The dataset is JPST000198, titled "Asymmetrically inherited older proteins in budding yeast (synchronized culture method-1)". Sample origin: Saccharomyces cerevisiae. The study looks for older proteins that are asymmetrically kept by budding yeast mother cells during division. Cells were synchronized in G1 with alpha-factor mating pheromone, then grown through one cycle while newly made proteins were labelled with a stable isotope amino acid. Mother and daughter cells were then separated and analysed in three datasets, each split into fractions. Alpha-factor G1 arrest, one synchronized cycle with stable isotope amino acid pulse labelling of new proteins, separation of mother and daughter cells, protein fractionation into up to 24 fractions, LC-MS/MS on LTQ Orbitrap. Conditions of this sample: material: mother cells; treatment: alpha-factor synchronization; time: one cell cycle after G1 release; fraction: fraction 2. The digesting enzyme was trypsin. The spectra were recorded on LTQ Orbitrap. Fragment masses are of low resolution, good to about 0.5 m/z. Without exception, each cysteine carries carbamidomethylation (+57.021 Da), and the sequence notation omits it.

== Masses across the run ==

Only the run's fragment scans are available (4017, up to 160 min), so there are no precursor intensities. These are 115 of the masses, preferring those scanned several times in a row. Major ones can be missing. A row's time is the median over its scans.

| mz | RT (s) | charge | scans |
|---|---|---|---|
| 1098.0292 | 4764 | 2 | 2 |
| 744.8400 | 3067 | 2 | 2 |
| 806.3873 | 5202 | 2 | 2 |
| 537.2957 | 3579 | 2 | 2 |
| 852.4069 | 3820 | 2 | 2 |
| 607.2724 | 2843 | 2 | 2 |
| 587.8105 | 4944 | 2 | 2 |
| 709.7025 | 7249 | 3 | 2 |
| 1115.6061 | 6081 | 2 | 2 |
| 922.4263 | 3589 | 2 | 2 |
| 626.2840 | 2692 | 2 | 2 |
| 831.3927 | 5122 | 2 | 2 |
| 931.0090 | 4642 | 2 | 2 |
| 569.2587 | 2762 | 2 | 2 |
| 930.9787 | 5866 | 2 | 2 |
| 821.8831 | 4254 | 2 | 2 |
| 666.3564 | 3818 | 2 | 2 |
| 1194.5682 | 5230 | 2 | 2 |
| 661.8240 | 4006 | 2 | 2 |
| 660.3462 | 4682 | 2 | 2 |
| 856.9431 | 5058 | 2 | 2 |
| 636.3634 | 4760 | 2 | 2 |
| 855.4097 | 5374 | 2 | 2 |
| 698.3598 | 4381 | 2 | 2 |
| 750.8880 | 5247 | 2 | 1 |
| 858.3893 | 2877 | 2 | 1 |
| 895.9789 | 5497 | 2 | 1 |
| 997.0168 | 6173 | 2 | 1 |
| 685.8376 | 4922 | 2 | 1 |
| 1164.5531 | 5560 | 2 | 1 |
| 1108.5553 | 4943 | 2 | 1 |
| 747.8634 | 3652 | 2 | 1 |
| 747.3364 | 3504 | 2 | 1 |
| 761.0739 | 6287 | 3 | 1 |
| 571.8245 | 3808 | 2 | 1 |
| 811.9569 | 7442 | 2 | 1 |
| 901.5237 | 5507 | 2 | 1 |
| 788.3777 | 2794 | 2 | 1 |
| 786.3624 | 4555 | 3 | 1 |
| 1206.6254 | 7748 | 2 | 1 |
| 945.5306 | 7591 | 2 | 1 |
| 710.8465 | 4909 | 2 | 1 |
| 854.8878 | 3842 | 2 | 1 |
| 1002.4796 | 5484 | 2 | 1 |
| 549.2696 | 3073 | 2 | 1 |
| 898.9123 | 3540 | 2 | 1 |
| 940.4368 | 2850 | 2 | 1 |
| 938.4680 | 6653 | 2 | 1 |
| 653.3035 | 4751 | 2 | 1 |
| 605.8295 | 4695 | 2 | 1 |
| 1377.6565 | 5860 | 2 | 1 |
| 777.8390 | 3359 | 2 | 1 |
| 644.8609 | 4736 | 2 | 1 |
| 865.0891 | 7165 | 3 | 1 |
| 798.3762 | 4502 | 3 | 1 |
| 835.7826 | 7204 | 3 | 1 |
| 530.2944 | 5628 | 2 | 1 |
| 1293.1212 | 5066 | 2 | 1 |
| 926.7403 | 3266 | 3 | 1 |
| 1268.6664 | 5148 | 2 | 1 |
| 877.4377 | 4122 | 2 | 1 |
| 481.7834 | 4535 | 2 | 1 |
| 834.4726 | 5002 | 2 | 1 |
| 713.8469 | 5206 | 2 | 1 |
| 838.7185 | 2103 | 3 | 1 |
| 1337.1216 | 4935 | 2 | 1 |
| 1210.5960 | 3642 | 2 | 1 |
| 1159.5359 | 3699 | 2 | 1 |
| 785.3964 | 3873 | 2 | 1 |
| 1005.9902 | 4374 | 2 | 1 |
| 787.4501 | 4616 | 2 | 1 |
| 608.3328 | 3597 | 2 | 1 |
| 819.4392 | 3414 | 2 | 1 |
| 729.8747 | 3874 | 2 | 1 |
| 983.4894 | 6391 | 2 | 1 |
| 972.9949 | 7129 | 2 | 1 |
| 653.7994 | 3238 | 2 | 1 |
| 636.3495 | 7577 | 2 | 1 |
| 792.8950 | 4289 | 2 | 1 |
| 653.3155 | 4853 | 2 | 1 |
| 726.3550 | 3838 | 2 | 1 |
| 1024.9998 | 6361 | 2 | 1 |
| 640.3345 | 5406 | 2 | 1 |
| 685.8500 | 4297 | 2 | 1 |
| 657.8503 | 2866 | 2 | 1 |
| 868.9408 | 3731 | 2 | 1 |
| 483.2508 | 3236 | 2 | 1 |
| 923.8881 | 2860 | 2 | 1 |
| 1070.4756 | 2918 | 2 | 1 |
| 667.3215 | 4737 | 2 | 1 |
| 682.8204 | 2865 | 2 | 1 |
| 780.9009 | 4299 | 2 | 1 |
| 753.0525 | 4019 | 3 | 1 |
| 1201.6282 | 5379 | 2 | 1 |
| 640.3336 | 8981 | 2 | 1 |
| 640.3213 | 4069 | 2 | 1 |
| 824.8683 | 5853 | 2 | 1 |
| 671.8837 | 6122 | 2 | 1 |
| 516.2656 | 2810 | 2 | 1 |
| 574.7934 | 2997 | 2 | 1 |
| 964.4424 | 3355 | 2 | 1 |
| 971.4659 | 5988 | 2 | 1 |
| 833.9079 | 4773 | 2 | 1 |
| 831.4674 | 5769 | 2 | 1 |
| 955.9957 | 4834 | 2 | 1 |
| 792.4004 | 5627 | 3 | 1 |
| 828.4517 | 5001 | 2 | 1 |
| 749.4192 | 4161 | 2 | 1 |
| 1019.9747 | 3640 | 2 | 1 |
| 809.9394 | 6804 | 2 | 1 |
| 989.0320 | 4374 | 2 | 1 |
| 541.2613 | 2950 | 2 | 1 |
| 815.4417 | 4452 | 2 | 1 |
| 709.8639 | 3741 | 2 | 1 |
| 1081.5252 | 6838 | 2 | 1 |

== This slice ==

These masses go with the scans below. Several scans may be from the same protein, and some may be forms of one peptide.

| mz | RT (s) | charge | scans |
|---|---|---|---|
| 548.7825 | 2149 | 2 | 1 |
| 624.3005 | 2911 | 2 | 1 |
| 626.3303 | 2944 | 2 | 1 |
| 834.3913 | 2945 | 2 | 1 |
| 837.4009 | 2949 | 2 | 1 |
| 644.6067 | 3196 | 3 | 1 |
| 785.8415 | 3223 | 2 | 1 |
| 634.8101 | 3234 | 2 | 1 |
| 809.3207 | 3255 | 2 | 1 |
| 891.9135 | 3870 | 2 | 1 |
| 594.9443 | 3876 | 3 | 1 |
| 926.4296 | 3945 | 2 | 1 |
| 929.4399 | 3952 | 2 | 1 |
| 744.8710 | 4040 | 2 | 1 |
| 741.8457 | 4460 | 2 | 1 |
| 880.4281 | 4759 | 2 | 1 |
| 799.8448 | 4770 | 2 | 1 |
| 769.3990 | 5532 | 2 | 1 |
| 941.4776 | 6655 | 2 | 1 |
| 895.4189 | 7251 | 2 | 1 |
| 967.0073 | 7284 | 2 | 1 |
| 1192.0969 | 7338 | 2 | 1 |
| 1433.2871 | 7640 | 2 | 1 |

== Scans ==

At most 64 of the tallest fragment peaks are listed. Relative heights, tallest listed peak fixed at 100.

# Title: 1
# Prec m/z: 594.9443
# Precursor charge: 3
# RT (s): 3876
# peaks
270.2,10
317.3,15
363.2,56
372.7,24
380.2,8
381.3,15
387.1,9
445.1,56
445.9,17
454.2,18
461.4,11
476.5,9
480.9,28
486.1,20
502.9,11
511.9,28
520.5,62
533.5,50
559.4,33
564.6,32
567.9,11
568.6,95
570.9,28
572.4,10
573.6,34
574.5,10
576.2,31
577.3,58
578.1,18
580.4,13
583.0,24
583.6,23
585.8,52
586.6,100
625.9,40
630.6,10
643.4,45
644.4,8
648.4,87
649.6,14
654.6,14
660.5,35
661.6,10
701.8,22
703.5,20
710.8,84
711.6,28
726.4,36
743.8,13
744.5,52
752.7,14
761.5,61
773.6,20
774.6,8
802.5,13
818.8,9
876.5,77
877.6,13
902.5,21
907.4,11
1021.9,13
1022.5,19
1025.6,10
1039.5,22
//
Fragment matches: 363.2 y_3 +TDK, 476.5 y_4 +I, 533.5 y_5 +G, 648.4 y_6 +D, 761.5 y_7 +I, 876.5 y_8 +D, 1039.5 y_9 +Y, 520.5 y_9(2+), 570.9 y_10(2+) +T, 643.4 b_6, 744.5 b_7 +T, 372.7 b_7(2+), 907.4 b_8 +Y, 454.2 b_8(2+), 1022.5 b_9 +D, 568.6 b_10(2+) +I, 625.9 b_11(2+) +D, 654.6 b_12(2+) +G, 710.8 b_13(2+) +I, 818.8 b_15(2+) +TD, 726.4 b_7-H2O, 502.9 b_9-H2O(2+), 752.7 b_14-H2O(2+), 644.4 b_6 M+1, 649.6 y_6 M+1, 877.6 y_8 M+1
Putative peptide: HYAGDVTYDIDGITDK
Assignment confidence: high
From: Myosin-5 (MYO5, Q04439)

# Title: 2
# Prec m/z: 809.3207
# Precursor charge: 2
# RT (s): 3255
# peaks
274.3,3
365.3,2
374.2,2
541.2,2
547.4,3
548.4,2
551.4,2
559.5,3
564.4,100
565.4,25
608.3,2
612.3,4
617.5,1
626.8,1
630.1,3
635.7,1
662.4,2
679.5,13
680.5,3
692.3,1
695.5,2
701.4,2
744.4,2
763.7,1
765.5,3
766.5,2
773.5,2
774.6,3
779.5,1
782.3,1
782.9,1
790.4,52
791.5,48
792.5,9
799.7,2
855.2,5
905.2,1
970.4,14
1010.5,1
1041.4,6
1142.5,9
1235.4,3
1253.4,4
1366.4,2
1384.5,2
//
Fragment matches: 365.3 y_3 +MSK, 608.3 y_5 +GW, 695.5 y_6 +S, 855.2 y_7 +C, 970.4 y_8 +D, 1041.4 y_9 +A, 1142.5 y_10 +T, 1010.5 b_9, 1253.4 b_11 +GW, 630.1 b_6-H2O, 1235.4 b_11-H2O
Putative peptide: ESMQTADCSGWMSK
Assignment confidence: fairly high
From: BEM1-interacting protein 1 (BOI1, P38041)

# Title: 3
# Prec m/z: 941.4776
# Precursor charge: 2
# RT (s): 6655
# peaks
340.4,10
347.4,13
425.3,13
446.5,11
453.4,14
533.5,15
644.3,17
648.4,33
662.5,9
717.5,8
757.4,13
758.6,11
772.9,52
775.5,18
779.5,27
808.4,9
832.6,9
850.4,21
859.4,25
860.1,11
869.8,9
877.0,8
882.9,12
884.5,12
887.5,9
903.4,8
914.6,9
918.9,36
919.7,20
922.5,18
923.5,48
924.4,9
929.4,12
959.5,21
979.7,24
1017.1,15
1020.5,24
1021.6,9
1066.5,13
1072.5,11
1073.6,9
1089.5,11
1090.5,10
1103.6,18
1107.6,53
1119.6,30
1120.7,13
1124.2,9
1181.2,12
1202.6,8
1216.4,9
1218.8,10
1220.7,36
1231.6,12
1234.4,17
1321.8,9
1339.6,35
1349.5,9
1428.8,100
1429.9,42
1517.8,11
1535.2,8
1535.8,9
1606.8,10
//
Fragment matches: -
Putative peptide: no peptide assigned

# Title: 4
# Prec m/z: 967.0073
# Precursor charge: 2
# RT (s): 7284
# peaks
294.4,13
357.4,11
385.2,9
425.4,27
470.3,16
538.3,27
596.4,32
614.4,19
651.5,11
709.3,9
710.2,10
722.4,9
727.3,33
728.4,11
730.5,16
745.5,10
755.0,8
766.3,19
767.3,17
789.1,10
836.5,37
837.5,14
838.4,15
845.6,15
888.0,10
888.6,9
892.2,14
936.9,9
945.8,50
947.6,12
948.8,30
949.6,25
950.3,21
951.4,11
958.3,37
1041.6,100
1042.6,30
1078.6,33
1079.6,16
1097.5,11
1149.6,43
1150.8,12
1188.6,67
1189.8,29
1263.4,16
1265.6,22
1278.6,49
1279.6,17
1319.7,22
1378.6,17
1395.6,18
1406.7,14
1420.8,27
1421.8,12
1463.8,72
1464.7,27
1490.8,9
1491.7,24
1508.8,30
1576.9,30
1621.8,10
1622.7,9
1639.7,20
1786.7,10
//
Fragment matches: 538.3 y_4, 651.5 y_5 +L, 722.4 y_6 +A, 836.5 y_7 +N, 1078.6 y_9 +LE, 1149.6 y_10 +A, 1278.6 y_11 +E, 1406.7 y_12 +Q, 1463.8 y_13 +G, 1576.9 y_14 +I, 789.1 y_14(2+), 845.6 y_15(2+) +I, 470.3 b_4, 1097.5 b_10, 1395.6 b_13 +NAL, 1508.8 b_14 +L, 1639.7 b_15 +M, 766.3 b_7-H2O, 838.4 b_8-NH3, 1265.6 b_12-NH3, 1378.6 b_13-NH3, 1490.8 b_14-H2O, 1491.7 b_14-NH3, 1621.8 b_15-H2O, 958.3 p-H2O(2+), 837.5 y_7 M+1, 1079.6 y_9 M+1, 1150.8 y_10 M+1, 1279.6 y_11 M+1, 1464.7 y_13 M+1, 1622.7 b_15-H2O M+1
Putative peptide: QDIIGQEALENALLMFK
Assignment confidence: high
From: Ubiquitin carboxyl-terminal hydrolase 2 (UBP2, Q01476)

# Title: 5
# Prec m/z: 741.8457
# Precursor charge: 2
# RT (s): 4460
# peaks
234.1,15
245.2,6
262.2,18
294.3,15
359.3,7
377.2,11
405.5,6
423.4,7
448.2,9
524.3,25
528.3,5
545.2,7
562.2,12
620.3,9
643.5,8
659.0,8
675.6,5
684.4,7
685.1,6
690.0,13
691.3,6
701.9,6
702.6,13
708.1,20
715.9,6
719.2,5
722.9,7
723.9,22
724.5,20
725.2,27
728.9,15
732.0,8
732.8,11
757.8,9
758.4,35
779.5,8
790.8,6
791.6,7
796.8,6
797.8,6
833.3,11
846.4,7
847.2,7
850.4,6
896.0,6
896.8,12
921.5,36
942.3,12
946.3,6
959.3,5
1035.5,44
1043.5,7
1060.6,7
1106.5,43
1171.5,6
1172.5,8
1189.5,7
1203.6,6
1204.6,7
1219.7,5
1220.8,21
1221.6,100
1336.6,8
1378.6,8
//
Fragment matches: 643.5 y_5, 758.4 y_6 +D, 921.5 y_7 +Y, 1035.5 y_8 +N, 1106.5 y_9 +A, 1221.6 y_10 +D, 685.1 y_11(2+) +F, 262.2 b_2 +NF, 377.2 b_3 +D, 448.2 b_4 +A, 562.2 b_5 +N, 725.2 b_6 +Y, 1203.6 y_10-H2O, 1204.6 y_10-NH3, 245.2 b_2-NH3, 359.3 b_3-H2O, 545.2 b_5-NH3, 708.1 b_6-NH3, 234.1 a_2, 732.8 p-H2O(2+)
Putative peptide: NFDANYDLTEFK(+6)
Assignment confidence: high
From: Transcription elongation factor SPT6 (SPT6, P23615)

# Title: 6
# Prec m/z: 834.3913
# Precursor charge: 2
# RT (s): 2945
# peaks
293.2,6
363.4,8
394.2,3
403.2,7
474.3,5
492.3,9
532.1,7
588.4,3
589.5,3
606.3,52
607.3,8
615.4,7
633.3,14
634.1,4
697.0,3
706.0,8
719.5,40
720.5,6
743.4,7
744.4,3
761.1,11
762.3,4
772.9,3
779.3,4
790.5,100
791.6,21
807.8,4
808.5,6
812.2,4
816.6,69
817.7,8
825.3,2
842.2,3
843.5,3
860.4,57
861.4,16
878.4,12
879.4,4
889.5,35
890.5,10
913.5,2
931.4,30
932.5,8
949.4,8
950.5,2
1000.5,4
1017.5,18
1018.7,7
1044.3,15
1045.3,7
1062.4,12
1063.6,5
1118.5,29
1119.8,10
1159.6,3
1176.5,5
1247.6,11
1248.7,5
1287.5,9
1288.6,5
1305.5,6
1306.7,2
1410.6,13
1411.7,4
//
Fragment matches: 363.4 y_3 +SEK, 492.3 y_4 +E, 606.3 y_5 +N, 719.5 y_6 +L, 790.5 y_7 +A, 889.5 y_8 +V, 1017.5 y_9 +Q, 1118.5 y_10 +T, 1247.6 y_11 +E, 1410.6 y_12 +Y, 706.0 y_12(2+), 779.3 b_6, 878.4 b_7 +V, 949.4 b_8 +A, 1062.4 b_9 +L, 1176.5 b_10 +N, 1305.5 b_11 +E, 588.4 y_5-H2O, 1000.5 y_9-NH3, 403.2 b_3-H2O, 532.1 b_4-H2O, 633.3 b_5-H2O, 860.4 b_7-H2O, 931.4 b_8-H2O, 1159.6 b_10-NH3, 1287.5 b_11-H2O, 607.3 y_5 M+1, 634.1 b_5-H2O M+1, 720.5 y_6 M+1, 791.6 y_7 M+1, 879.4 b_7 M+1, 890.5 y_8 M+1, 950.5 b_8 M+1, 1018.7 y_9 M+1, 1063.6 b_9 M+1, 1248.7 y_11 M+1, 1411.7 y_12 M+1
Putative peptide: EQYETQVALNESEK
Assignment confidence: high
From: Ubiquitin carboxyl-terminal hydrolase 6 (UBP6, P43593)

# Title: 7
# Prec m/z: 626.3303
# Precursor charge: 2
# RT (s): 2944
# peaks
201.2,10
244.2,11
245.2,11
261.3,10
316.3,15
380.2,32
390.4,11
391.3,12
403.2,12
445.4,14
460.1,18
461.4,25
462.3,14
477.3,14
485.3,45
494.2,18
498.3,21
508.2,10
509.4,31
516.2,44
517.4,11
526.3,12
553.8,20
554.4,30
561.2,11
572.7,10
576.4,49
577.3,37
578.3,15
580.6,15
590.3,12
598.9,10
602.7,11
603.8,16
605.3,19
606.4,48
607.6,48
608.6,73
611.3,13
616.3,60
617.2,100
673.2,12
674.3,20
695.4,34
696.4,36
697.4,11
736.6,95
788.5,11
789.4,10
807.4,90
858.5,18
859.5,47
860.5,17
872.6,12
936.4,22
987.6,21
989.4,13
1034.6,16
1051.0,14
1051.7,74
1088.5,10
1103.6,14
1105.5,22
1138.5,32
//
Fragment matches: 380.2 y_3 +NLK(+6), 509.4 y_4 +E, 807.4 y_7 +AIN, 936.4 y_8 +E, 1051.7 y_9 +D, 526.3 y_9(2+), 1138.5 y_10 +S, 516.2 b_5, 605.3 y_5-H2O, 611.3 b_6-H2O, 617.2 p-H2O(2+)
Putative peptide: ISDEAINENLK(+6)
Assignment confidence: high
From: Myosin-5 (MYO5, Q04439)

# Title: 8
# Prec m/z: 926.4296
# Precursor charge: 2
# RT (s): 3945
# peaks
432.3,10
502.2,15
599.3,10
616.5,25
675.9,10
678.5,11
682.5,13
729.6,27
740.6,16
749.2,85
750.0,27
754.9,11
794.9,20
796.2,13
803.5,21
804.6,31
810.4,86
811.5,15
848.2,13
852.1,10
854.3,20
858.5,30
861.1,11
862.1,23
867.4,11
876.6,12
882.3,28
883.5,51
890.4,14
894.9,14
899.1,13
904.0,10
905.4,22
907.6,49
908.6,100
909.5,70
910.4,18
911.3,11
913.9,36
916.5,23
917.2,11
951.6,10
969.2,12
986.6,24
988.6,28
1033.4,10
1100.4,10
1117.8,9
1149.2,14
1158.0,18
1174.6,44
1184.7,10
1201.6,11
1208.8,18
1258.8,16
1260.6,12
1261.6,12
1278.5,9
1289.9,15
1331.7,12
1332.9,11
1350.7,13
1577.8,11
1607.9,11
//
Fragment matches: 502.2 y_4, 616.5 y_5 +N, 729.6 y_6 +L, 858.5 y_7 +E, 986.6 y_8 +Q, 1117.8 y_9 +M, 1174.6 y_10 +G, 1289.9 y_11 +D, 803.5 y_14(2+) +SDN, 678.5 b_6, 1350.7 b_12, 1577.8 b_14 +NI
Putative peptide: FVSDNDGMQELNNIQK
Assignment confidence: high
From: Peroxisomal membrane protein PEX14 (PEX14, P53112)

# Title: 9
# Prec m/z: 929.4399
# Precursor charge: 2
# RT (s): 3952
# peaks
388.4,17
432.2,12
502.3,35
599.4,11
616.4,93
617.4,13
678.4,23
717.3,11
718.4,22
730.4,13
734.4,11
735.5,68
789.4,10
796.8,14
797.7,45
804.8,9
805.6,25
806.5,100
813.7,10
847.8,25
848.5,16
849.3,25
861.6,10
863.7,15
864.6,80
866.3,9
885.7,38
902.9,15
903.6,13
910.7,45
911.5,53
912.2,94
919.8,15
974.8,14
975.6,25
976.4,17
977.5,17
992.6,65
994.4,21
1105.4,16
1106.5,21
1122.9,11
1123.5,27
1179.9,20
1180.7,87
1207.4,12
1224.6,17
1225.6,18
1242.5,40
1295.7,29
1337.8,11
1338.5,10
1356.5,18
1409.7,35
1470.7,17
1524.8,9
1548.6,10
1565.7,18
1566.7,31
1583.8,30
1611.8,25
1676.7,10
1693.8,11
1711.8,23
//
Relative to scan 8, this peptide measures about 6.02 Da heavier. The peaks in common include scan 8's b_6. Moved by the same mass, divided by the ion's charge: that scan's y_7 to 864.6, y_8 to 992.6, y_10 to 1180.7, y_11 to 1295.7, y_14(2+) to 806.5.
Fragment matches: 864.6 y_7, 992.6 y_8 +Q, 1180.7 y_10 +GM, 1295.7 y_11 +D, 1409.7 y_12 +N, 1524.8 y_13 +D, 1611.8 y_14 +S, 806.5 y_14(2+), 678.4 b_6, 866.3 b_8 +GM, 994.4 b_9 +Q, 1123.5 b_10 +E, 975.6 y_8-NH3, 717.3 b_7-H2O, 849.3 b_8-NH3, 1105.4 b_10-H2O, 1106.5 b_10-NH3, 718.4 b_7-NH3 or y_6-NH3, 735.5 y_6 or b_7
Putative peptide: FVSDNDGMQELNNIQK(+6)
Assignment confidence: high
From: Peroxisomal membrane protein PEX14 (PEX14, P53112)

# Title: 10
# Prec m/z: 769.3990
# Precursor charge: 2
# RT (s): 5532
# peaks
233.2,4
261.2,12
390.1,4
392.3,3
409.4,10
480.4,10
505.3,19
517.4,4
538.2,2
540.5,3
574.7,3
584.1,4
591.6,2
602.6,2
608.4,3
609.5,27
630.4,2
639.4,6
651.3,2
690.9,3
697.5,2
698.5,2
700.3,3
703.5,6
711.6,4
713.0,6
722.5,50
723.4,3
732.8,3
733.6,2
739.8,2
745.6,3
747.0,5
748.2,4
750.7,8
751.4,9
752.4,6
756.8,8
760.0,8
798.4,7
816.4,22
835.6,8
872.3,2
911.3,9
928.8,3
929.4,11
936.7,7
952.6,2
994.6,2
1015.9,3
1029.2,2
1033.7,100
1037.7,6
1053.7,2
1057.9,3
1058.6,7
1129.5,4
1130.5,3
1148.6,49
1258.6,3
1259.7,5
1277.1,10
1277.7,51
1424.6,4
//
Fragment matches: 409.4 y_3 +FSR, 480.4 y_4 +A, 609.5 y_5 +E, 722.5 y_6 +I, 835.6 y_7 +I, 936.7 y_8 +T, 1033.7 y_9 +P, 517.4 y_9(2+), 1148.6 y_10 +D, 1277.7 y_11 +E, 639.4 y_11(2+), 713.0 y_12(2+) +F, 261.2 b_2 +IF, 390.1 b_3 +E, 505.3 b_4 +D, 703.5 b_6 +PT, 816.4 b_7 +I, 929.4 b_8 +I, 1058.6 b_9 +E, 1129.5 b_10 +A, 392.3 y_3-NH3, 798.4 b_7-H2O, 233.2 a_2, 723.4 y_6 M+1, 1130.5 b_10 M+1
Putative peptide: IFEDPTIIEAFSR
Assignment confidence: high
From: RQC trigger complex subunit CUE3 (CUE3, P53137)

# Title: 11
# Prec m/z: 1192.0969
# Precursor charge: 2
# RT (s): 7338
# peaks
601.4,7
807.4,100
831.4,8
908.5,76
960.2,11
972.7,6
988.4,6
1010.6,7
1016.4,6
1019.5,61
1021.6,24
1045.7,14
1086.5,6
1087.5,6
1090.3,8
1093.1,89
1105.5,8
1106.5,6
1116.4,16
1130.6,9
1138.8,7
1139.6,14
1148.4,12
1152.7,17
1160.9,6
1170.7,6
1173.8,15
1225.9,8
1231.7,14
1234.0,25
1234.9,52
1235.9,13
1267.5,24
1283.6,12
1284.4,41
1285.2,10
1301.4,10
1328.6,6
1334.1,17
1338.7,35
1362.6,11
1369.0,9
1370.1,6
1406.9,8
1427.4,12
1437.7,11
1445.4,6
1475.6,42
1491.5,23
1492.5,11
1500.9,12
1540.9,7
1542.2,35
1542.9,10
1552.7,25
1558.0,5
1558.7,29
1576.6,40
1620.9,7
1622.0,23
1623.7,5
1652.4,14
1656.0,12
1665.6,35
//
Fragment matches: 807.4 y_7, 908.5 y_8 +T, 1021.6 y_9 +L, 1152.7 y_10 +M, 1267.5 y_11 +D, 1338.7 y_12 +A, 1437.7 y_13 +V, 1552.7 y_14 +D, 1665.6 y_15 +L, 1019.5 y_18(2+) +PFQ, 1093.1 y_19(2+) +F, 831.4 b_7, 1045.7 b_9 +DV, 1116.4 b_10 +A, 1231.7 b_11 +D, 1362.6 b_12 +M, 1475.6 b_13 +L, 1576.6 b_14 +T, 1010.6 y_18-H2O(2+), 1558.7 b_14-H2O
Putative peptide: VVFPFQLDVADMLTPEYAAEK
Assignment confidence: high
From: Ubiquitin carboxyl-terminal hydrolase 6 (UBP6, P43593)

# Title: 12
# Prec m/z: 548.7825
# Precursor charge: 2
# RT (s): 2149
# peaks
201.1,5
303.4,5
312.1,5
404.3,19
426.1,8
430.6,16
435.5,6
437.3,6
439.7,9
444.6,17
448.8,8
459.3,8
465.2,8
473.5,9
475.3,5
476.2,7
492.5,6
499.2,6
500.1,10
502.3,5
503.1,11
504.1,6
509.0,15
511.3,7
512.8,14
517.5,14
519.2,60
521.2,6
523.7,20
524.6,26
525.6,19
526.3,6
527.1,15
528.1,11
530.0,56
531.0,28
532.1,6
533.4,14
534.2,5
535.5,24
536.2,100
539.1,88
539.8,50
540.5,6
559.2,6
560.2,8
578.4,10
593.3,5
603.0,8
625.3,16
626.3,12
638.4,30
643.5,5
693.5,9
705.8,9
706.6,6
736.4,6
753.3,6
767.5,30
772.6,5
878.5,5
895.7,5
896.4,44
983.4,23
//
Fragment matches: 638.4 y_5, 767.5 y_6 +E, 896.4 y_7 +E, 448.8 y_7(2+), 983.4 y_8 +S, 492.5 y_8(2+), 201.1 b_2 +IS, 459.3 b_4 +EE, 878.5 y_7-H2O, 312.1 b_3-H2O, 539.8 p-H2O(2+)
Putative peptide: ISEELDTQR(+6)
Assignment confidence: high
From: Protein PXR1 (PXR1, P53335)

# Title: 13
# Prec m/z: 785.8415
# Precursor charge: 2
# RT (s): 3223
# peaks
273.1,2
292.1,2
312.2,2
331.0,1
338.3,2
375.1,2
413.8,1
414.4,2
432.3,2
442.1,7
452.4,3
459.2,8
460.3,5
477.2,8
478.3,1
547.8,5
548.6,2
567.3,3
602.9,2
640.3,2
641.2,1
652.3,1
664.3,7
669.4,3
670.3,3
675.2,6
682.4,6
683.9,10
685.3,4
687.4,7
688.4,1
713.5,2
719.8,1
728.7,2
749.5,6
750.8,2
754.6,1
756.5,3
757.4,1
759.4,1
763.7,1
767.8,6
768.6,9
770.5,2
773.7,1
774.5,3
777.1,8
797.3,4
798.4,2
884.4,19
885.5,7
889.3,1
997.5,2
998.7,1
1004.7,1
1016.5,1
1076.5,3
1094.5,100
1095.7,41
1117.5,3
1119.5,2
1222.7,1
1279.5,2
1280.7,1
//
Fragment matches: 452.4 y_3 +NYR, 567.3 y_4 +D, 682.4 y_5 +D, 797.3 y_6 +D, 884.4 y_7 +S, 997.5 y_8 +L, 1094.5 y_9 +P, 547.8 y_9(2+), 640.3 y_11(2+) +GQ, 683.9 y_12(2+) +S, 477.2 b_5, 687.4 b_7 +PL, 774.5 b_8 +S, 1119.5 b_11 +DDD, 664.3 y_5-H2O, 1076.5 y_9-H2O, 602.9 y_10-H2O(2+), 459.2 b_5-H2O, 669.4 b_7-H2O, 756.5 b_8-H2O, 777.1 p-H2O(2+), 478.3 b_5 M+1, 688.4 b_7 M+1, 798.4 y_6 M+1, 885.5 y_7 M+1, 1095.7 y_9 M+1
Putative peptide: GFSGQPLSDDDNYR
Assignment confidence: high
From: Uncharacterized protein YOR385W (YOR385W, Q08909)

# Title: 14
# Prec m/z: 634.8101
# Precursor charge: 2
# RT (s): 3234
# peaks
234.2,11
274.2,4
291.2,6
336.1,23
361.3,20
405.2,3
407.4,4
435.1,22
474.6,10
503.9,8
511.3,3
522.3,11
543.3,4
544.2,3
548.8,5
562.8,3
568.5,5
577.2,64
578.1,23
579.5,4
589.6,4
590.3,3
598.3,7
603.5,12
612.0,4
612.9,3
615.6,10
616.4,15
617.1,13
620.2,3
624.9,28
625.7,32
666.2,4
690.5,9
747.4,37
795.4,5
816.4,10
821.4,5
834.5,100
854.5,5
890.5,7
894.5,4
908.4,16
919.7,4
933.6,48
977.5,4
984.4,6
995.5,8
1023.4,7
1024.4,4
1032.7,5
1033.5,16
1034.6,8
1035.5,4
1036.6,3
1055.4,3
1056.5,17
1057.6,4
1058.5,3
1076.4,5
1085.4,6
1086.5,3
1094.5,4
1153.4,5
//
Fragment matches: 274.2 y_2 +VR, 361.3 y_3 +S, 474.6 y_4 +I, 603.5 y_5 +E, 690.5 y_6 +S, 747.4 y_7 +G, 834.5 y_8 +S, 933.6 y_9 +V, 577.2 y_11(2+) +GY, 336.1 b_3 +DGY, 435.1 b_4 +V, 522.3 b_5 +S, 579.5 b_6 +G, 666.2 b_7 +S, 795.4 b_8 +E, 908.4 b_9 +I, 995.5 b_10 +S, 1094.5 b_11 +V, 816.4 y_8-H2O, 890.5 b_9-H2O, 977.5 b_10-H2O, 625.7 p-H2O(2+)
Putative peptide: DGYVSGSEISVR
Assignment confidence: high
From: Nucleoporin NUP159 (NUP159, P40477)

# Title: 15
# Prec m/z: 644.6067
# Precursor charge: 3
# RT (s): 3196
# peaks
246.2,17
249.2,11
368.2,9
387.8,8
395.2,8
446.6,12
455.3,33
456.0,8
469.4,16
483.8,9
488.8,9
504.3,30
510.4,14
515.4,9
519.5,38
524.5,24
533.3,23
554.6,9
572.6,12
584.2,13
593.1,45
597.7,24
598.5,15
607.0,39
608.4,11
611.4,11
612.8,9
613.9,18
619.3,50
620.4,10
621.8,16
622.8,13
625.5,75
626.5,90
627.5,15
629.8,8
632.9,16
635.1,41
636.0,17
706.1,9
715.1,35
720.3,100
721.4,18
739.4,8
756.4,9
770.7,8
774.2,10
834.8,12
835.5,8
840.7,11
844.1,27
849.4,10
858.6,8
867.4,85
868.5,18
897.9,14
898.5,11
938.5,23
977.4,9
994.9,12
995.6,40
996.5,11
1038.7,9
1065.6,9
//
Fragment matches: 246.2 y_2 +AR, 504.3 y_4 +EE, 619.3 y_5 +D, 720.3 y_6 +T, 867.4 y_7 +F, 938.5 y_8 +A, 995.6 y_9 +G, 840.7 y_14(2+), 897.9 y_15(2+) +D, 368.2 b_3 +HDD, 611.4 b_5 +KD, 387.8 b_6(2+) +Y, 469.4 b_7(2+) +Y, 1065.6 b_9 +GA, 533.3 b_9(2+), 607.0 b_10(2+) +F, 715.1 b_12(2+) +TD, 844.1 b_14(2+) +EE, 849.4 y_7-H2O, 488.8 b_8-H2O(2+), 620.4 y_5 M+1, 721.4 y_6 M+1, 868.5 y_7 M+1, 996.5 y_9 M+1
Putative peptide: HDDKDYYGAFTDEEAR
Assignment confidence: high
From: Nicotinamide riboside transporter 1 (NRT1, Q08485) (or a close relative)

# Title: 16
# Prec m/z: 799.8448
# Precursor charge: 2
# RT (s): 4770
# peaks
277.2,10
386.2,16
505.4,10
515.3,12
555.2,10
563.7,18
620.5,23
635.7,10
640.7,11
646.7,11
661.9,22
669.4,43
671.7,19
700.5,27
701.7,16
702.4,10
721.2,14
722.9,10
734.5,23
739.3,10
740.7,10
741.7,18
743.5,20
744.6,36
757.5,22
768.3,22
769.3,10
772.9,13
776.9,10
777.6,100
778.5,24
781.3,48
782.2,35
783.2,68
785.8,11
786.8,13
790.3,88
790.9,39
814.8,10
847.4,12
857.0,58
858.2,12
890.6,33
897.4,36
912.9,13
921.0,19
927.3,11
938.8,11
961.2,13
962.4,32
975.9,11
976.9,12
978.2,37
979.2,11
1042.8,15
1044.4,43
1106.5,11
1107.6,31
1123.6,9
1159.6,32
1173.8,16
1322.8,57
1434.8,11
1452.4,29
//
Fragment matches: 505.4 y_4, 620.5 y_5 +D, 783.2 y_6 +Y, 897.4 y_7 +N, 1044.4 y_8 +F, 1159.6 y_9 +D, 1322.8 y_10 +Y, 661.9 y_10(2+), 277.2 b_2 +FE, 555.2 b_4 +YD, 702.4 b_5 +F, 1452.4 b_11, 962.4 b_7-NH3, 790.9 p-H2O(2+)
Putative peptide: FEYDFNYDQMVK
Assignment confidence: high
From: Ubiquitin carboxyl-terminal hydrolase 15 (UBP15, P50101)

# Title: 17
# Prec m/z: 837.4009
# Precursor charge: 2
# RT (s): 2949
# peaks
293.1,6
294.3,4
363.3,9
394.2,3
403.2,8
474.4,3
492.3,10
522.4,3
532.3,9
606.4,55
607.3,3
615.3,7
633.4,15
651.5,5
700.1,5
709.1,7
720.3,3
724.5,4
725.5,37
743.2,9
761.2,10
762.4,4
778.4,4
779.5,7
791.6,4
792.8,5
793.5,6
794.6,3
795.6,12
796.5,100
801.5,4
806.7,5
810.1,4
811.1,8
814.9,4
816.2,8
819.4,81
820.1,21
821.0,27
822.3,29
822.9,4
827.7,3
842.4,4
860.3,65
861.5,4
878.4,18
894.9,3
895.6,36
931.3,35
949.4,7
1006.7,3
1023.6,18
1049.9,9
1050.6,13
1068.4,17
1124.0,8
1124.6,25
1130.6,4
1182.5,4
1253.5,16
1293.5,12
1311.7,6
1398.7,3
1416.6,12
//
Compared with scan 6, the neutral mass is about 6.02 Da heavier. Shared peaks include scan 6's b_7 and b_8. Shifted by that mass: that scan's y_6 to 725.5, y_7 to 796.5, y_8 to 895.6, y_9 to 1023.6, y_10 to 1124.6.
Fragment matches: 725.5 y_6, 796.5 y_7 +A, 895.6 y_8 +V, 1023.6 y_9 +Q, 1124.6 y_10 +T, 1253.5 y_11 +E, 1416.6 y_12 +Y, 709.1 y_12(2+), 878.4 b_7, 949.4 b_8 +A, 778.4 y_7-H2O, 1006.7 y_9-NH3, 1398.7 y_12-H2O, 403.2 b_3-H2O, 532.3 b_4-H2O, 633.4 b_5-H2O, 761.2 b_6-H2O, 860.3 b_7-H2O, 931.3 b_8-H2O, 522.4 a_4
Putative peptide: EQYETQVALNESEK(+6)
Assignment confidence: high
From: Ubiquitin carboxyl-terminal hydrolase 6 (UBP6, P43593)

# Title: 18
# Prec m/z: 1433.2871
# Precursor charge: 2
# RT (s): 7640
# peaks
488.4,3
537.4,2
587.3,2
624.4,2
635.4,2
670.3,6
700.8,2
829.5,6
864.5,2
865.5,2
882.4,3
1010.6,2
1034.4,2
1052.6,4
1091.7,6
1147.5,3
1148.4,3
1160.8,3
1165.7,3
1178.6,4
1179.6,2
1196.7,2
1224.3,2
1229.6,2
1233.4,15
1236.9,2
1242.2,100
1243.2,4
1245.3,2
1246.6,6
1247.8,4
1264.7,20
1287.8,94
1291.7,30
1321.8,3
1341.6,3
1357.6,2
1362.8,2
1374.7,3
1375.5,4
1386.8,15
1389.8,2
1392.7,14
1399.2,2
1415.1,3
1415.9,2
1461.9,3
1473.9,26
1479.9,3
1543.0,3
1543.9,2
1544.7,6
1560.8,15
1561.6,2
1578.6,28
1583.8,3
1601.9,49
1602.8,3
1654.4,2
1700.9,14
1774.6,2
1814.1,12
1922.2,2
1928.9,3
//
Fragment matches: 488.4 y_4, 587.3 y_5 +V, 829.5 y_7 +EI, 1091.7 y_9 +FD, 1287.8 y_11 +PV, 1386.8 y_12 +V, 1473.9 y_13 +S, 1601.9 y_15 +GA, 1700.9 y_16 +V, 1814.1 y_17 +L, 1928.9 y_18 +D, 1242.2 y_24(2+), 1291.7 y_25(2+) +V, 1341.6 y_26(2+) +V, 1052.6 b_11, 1165.7 b_12 +L, 1264.7 b_13 +V, 1321.8 b_14 +G, 1392.7 b_15 +A, 1479.9 b_16 +S, 1578.6 b_17 +V, 1583.8 y_15-H2O, 1233.4 y_24-H2O(2+), 1147.5 b_12-H2O, 1148.4 b_12-NH3, 1246.6 b_13-H2O, 1374.7 b_15-H2O, 1461.9 b_16-H2O, 1560.8 b_17-H2O, 1602.8 y_15 M+1
Putative peptide: LAVVPQGGNTDLVGASVPVFDEIVLSLR
Assignment confidence: high
From: D-2-hydroxyglutarate--pyruvate transhydrogenase DLD3 (DLD3, P39976)

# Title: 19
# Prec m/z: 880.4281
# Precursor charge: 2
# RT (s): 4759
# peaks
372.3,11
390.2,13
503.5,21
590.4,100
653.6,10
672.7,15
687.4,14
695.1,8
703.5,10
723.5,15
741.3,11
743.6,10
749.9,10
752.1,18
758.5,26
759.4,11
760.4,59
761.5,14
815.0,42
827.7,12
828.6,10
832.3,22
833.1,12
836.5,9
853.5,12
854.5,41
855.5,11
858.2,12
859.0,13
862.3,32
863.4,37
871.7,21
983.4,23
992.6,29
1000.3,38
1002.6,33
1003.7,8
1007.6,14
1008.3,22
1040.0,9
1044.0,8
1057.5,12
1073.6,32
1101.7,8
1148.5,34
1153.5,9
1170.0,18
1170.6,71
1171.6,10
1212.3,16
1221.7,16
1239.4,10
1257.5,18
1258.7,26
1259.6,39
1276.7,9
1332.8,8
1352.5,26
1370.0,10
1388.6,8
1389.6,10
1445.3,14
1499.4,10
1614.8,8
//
Fragment matches: 390.2 y_3 +ENK, 503.5 y_4 +I, 590.4 y_5 +S, 703.5 y_6 +I, 760.4 y_7 +G, 1002.6 y_9 +IE, 1073.6 y_10 +A, 1259.6 y_11 +W, 1388.6 y_12 +E, 695.1 y_12(2+), 372.3 b_3 +NEQ, 687.4 b_5 +EW, 758.5 b_6 +A, 1000.3 b_8 +IE, 1057.5 b_9 +G, 1170.6 b_10 +I, 1257.5 b_11 +S, 741.3 b_6-NH3, 853.5 b_7-H2O, 854.5 b_7-NH3, 983.4 b_8-NH3, 1153.5 b_10-NH3, 871.7 p-H2O(2+), 759.4 b_6 M+1, 761.5 y_7 M+1, 855.5 b_7-NH3 M+1, 1003.7 y_9 M+1, 1171.6 b_10 M+1
Putative peptide: NEQEWAIEGISIENK
Assignment confidence: high
From: Probable alpha-1,6-mannosyltransferase MNN10 (MNN10, P50108)

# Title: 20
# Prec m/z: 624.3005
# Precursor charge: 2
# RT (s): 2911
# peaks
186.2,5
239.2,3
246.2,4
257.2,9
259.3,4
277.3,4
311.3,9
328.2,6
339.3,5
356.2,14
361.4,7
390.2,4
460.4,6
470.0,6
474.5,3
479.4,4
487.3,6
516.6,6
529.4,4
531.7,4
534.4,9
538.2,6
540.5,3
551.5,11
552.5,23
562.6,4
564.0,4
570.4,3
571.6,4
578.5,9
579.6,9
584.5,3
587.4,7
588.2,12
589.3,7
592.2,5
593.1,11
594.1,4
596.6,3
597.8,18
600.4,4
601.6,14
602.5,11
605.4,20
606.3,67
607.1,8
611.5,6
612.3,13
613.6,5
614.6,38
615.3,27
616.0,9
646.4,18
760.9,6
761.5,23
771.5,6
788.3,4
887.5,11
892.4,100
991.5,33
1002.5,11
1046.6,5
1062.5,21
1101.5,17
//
Fragment matches: 246.2 y_2 +VK, 460.4 y_4 +VD, 646.4 y_6 +GE, 761.5 y_7 +D, 892.4 y_8 +M, 991.5 y_9 +V, 1062.5 y_10 +A, 186.2 b_2 +AN, 257.2 b_3 +A, 356.2 b_4 +V, 487.3 b_5 +M, 788.3 b_8 +DGE, 887.5 b_9 +V, 1002.5 b_10 +D, 1101.5 b_11 +V, 239.2 b_3-H2O, 339.3 b_4-NH3, 328.2 a_4, 615.3 p-H2O(2+)
Putative peptide: ANAVMDGEVDVK
Assignment confidence: high
From: Uridine kinase (URK1, P27515)

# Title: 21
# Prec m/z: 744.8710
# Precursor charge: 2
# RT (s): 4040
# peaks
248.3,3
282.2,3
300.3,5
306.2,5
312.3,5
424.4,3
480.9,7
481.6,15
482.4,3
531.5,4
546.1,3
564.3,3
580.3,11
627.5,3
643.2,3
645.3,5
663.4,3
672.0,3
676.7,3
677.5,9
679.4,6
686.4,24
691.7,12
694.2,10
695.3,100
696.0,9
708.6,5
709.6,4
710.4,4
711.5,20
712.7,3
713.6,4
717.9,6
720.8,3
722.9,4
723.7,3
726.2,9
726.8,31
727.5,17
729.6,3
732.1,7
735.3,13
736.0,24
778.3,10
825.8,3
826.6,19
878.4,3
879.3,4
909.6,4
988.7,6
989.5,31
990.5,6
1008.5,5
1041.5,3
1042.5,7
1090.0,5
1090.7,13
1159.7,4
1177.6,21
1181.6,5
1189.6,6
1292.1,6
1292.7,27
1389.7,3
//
Fragment matches: 424.4 y_4, 481.6 y_5 +G, 580.3 y_6 +V, 711.5 y_7 +M, 826.6 y_8 +D, 989.5 y_9 +Y, 1090.7 y_10 +T, 1177.6 y_11 +S, 1292.7 y_12 +D, 1389.7 y_13 +P, 695.3 y_13(2+), 312.3 b_3 +VPD, 663.4 b_6 +STY, 778.3 b_7 +D, 909.6 b_8 +M, 1008.5 b_9 +V, 1159.7 y_11-H2O, 686.4 y_13-H2O(2+), 645.3 b_6-H2O, 736.0 p-H2O(2+), 712.7 y_7 M+1
Putative peptide: VPDSTYDMVGGLTK(+6)
Assignment confidence: high
From: 26S proteasome regulatory subunit 8 homolog (RPT6, Q01939)

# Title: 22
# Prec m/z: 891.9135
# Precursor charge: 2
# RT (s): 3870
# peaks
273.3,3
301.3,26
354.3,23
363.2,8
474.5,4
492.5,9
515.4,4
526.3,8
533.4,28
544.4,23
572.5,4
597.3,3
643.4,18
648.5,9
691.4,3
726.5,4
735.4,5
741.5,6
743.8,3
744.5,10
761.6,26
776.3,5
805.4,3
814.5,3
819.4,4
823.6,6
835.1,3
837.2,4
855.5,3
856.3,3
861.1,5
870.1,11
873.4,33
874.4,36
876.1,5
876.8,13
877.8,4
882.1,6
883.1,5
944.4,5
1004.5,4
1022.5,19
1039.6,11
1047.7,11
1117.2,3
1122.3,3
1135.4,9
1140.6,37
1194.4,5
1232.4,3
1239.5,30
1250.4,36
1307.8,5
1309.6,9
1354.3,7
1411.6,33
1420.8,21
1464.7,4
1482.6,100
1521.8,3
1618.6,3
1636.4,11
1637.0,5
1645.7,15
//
The same neutral mass as scan 1, at another charge and at about the same time. Shared peaks include scan 1's b_7, b_9, y_3, y_5, y_6, y_7, y_8 and y_9.
Fragment matches: 363.2 y_3 +TDK, 533.4 y_5 +GI, 648.5 y_6 +D, 761.6 y_7 +I, 876.8 y_8 +D, 1039.6 y_9 +Y, 1140.6 y_10 +T, 1239.5 y_11 +V, 1411.6 y_13 +GD, 1482.6 y_14 +A, 1645.7 y_15 +Y, 823.6 y_15(2+), 301.3 b_2 +HY, 544.4 b_5 +AGD, 643.4 b_6 +V, 744.5 b_7 +T, 1022.5 b_9 +YD, 1135.4 b_10 +I, 1250.4 b_11 +D, 1307.8 b_12 +G, 1420.8 b_13 +I, 1521.8 b_14 +T, 1637.0 b_15 +D, 515.4 y_5-H2O, 1464.7 y_14-H2O, 354.3 b_3-H2O, 526.3 b_5-H2O, 726.5 b_7-H2O, 1004.5 b_9-H2O, 273.3 a_2, 877.8 y_8 M+1
Putative peptide: HYAGDVTYDIDGITDK
Assignment confidence: high
From: Myosin-5 (MYO5, Q04439)

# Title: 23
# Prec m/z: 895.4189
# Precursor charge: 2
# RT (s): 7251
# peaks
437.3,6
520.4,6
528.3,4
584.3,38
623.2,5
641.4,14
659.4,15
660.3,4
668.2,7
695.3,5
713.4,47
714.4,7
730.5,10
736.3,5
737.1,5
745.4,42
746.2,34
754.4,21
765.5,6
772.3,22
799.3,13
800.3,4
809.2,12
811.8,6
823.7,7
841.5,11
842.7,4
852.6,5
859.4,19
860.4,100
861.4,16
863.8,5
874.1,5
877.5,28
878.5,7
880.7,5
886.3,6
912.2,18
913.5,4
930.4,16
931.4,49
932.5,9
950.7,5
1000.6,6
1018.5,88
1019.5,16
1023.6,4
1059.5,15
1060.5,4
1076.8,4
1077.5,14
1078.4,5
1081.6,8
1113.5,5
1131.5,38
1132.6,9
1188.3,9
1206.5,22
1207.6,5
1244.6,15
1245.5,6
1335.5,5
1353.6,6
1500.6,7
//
Fragment matches: 437.3 y_3 +M(ox)DR, 584.3 y_4 +F, 713.4 y_5 +E, 860.4 y_6 +F, 931.4 y_7 +A, 1018.5 y_8 +S, 1131.5 y_9 +L, 1244.6 y_10 +I, 659.4 b_6, 772.3 b_7 +L, 859.4 b_8 +S, 930.4 b_9 +A, 1077.5 b_10 +F, 1206.5 b_11 +E, 1353.6 b_12 +F, 1500.6 b_13 +M(ox), 695.3 y_5-H2O, 1000.6 y_8-H2O, 1113.5 y_9-H2O, 528.3 b_5-H2O, 641.4 b_6-H2O, 754.4 b_7-H2O, 841.5 b_8-H2O, 1059.5 b_10-H2O, 660.3 b_6 M+1, 714.4 y_5 M+1, 842.7 b_8-H2O M+1, 861.4 y_6 M+1, 932.5 y_7 M+1, 1019.5 y_8 M+1, 1060.5 b_10-H2O M+1, 1078.4 b_10 M+1, 1132.6 y_9 M+1, 1207.6 b_11 M+1, 1245.5 y_10 M+1
Putative peptide: SELSEILSAFEFM(ox)DR
Assignment confidence: high
From: D-2-hydroxyglutarate--pyruvate transhydrogenase DLD3 (DLD3, P39976)

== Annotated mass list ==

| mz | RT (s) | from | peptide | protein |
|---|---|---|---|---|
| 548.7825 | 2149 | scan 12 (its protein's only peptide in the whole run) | ISEELDTQR(+6) | PXR1 (rests on one peptide) |
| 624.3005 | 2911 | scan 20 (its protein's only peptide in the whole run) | ANAVMDGEVDVK | URK1 (rests on one peptide) |
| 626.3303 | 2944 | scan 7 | ISDEAINENLK(+6) | MYO5 |
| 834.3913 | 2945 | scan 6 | EQYETQVALNESEK | UBP6 |
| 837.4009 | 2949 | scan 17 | EQYETQVALNESEK(+6) | UBP6 |
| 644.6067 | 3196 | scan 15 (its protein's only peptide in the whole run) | HDDKDYYGAFTDEEAR | NRT1 (or a close relative) (rests on one peptide) |
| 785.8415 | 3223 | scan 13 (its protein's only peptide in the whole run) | GFSGQPLSDDDNYR | YOR385W (rests on one peptide) |
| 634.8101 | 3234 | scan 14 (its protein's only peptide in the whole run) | DGYVSGSEISVR | NUP159 (rests on one peptide) |
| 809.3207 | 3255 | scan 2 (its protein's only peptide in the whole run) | ESMQTADCSGWMSK | BOI1 (rests on one peptide) |
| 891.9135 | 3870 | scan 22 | HYAGDVTYDIDGITDK | MYO5 |
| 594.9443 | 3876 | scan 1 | HYAGDVTYDIDGITDK | MYO5 |
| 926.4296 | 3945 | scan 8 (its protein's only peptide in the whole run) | FVSDNDGMQELNNIQK | PEX14 (rests on one peptide) |
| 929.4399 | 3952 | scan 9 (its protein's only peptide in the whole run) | FVSDNDGMQELNNIQK(+6) | PEX14 (rests on one peptide) |
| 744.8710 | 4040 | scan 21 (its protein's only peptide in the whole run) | VPDSTYDMVGGLTK(+6) | RPT6 (rests on one peptide) |
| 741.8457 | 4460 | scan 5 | NFDANYDLTEFK(+6) | SPT6 |
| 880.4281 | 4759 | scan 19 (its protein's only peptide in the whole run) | NEQEWAIEGISIENK | MNN10 (rests on one peptide) |
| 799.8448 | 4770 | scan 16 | FEYDFNYDQMVK | UBP15 |
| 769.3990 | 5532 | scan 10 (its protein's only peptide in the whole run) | IFEDPTIIEAFSR | CUE3 (rests on one peptide) |
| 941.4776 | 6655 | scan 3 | unlabelled | - |
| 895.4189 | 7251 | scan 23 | SELSEILSAFEFM(ox)DR | DLD3 |
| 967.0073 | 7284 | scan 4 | QDIIGQEALENALLMFK | UBP2 |
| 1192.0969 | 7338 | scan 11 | VVFPFQLDVADMLTPEYAAEK | UBP6 |
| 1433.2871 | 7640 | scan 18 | LAVVPQGGNTDLVGASVPVFDEIVLSLR | DLD3 |

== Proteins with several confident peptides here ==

- Scans 1, 7 and 22: 2 peptides of Myosin-5 (MYO5, Q04439). These scans cover residues 47-57 and 525-540 of its 1219 residues.
- Scans 6, 11 and 17: 2 peptides of Ubiquitin carboxyl-terminal hydrolase 6 (UBP6, P43593). These scans cover residues 333-353 and 392-405 of its 499 residues.
- Scans 18 and 23: 2 peptides of D-2-hydroxyglutarate--pyruvate transhydrogenase DLD3 (DLD3, P39976). These scans cover residues 92-119 and 269-283 of its 496 residues.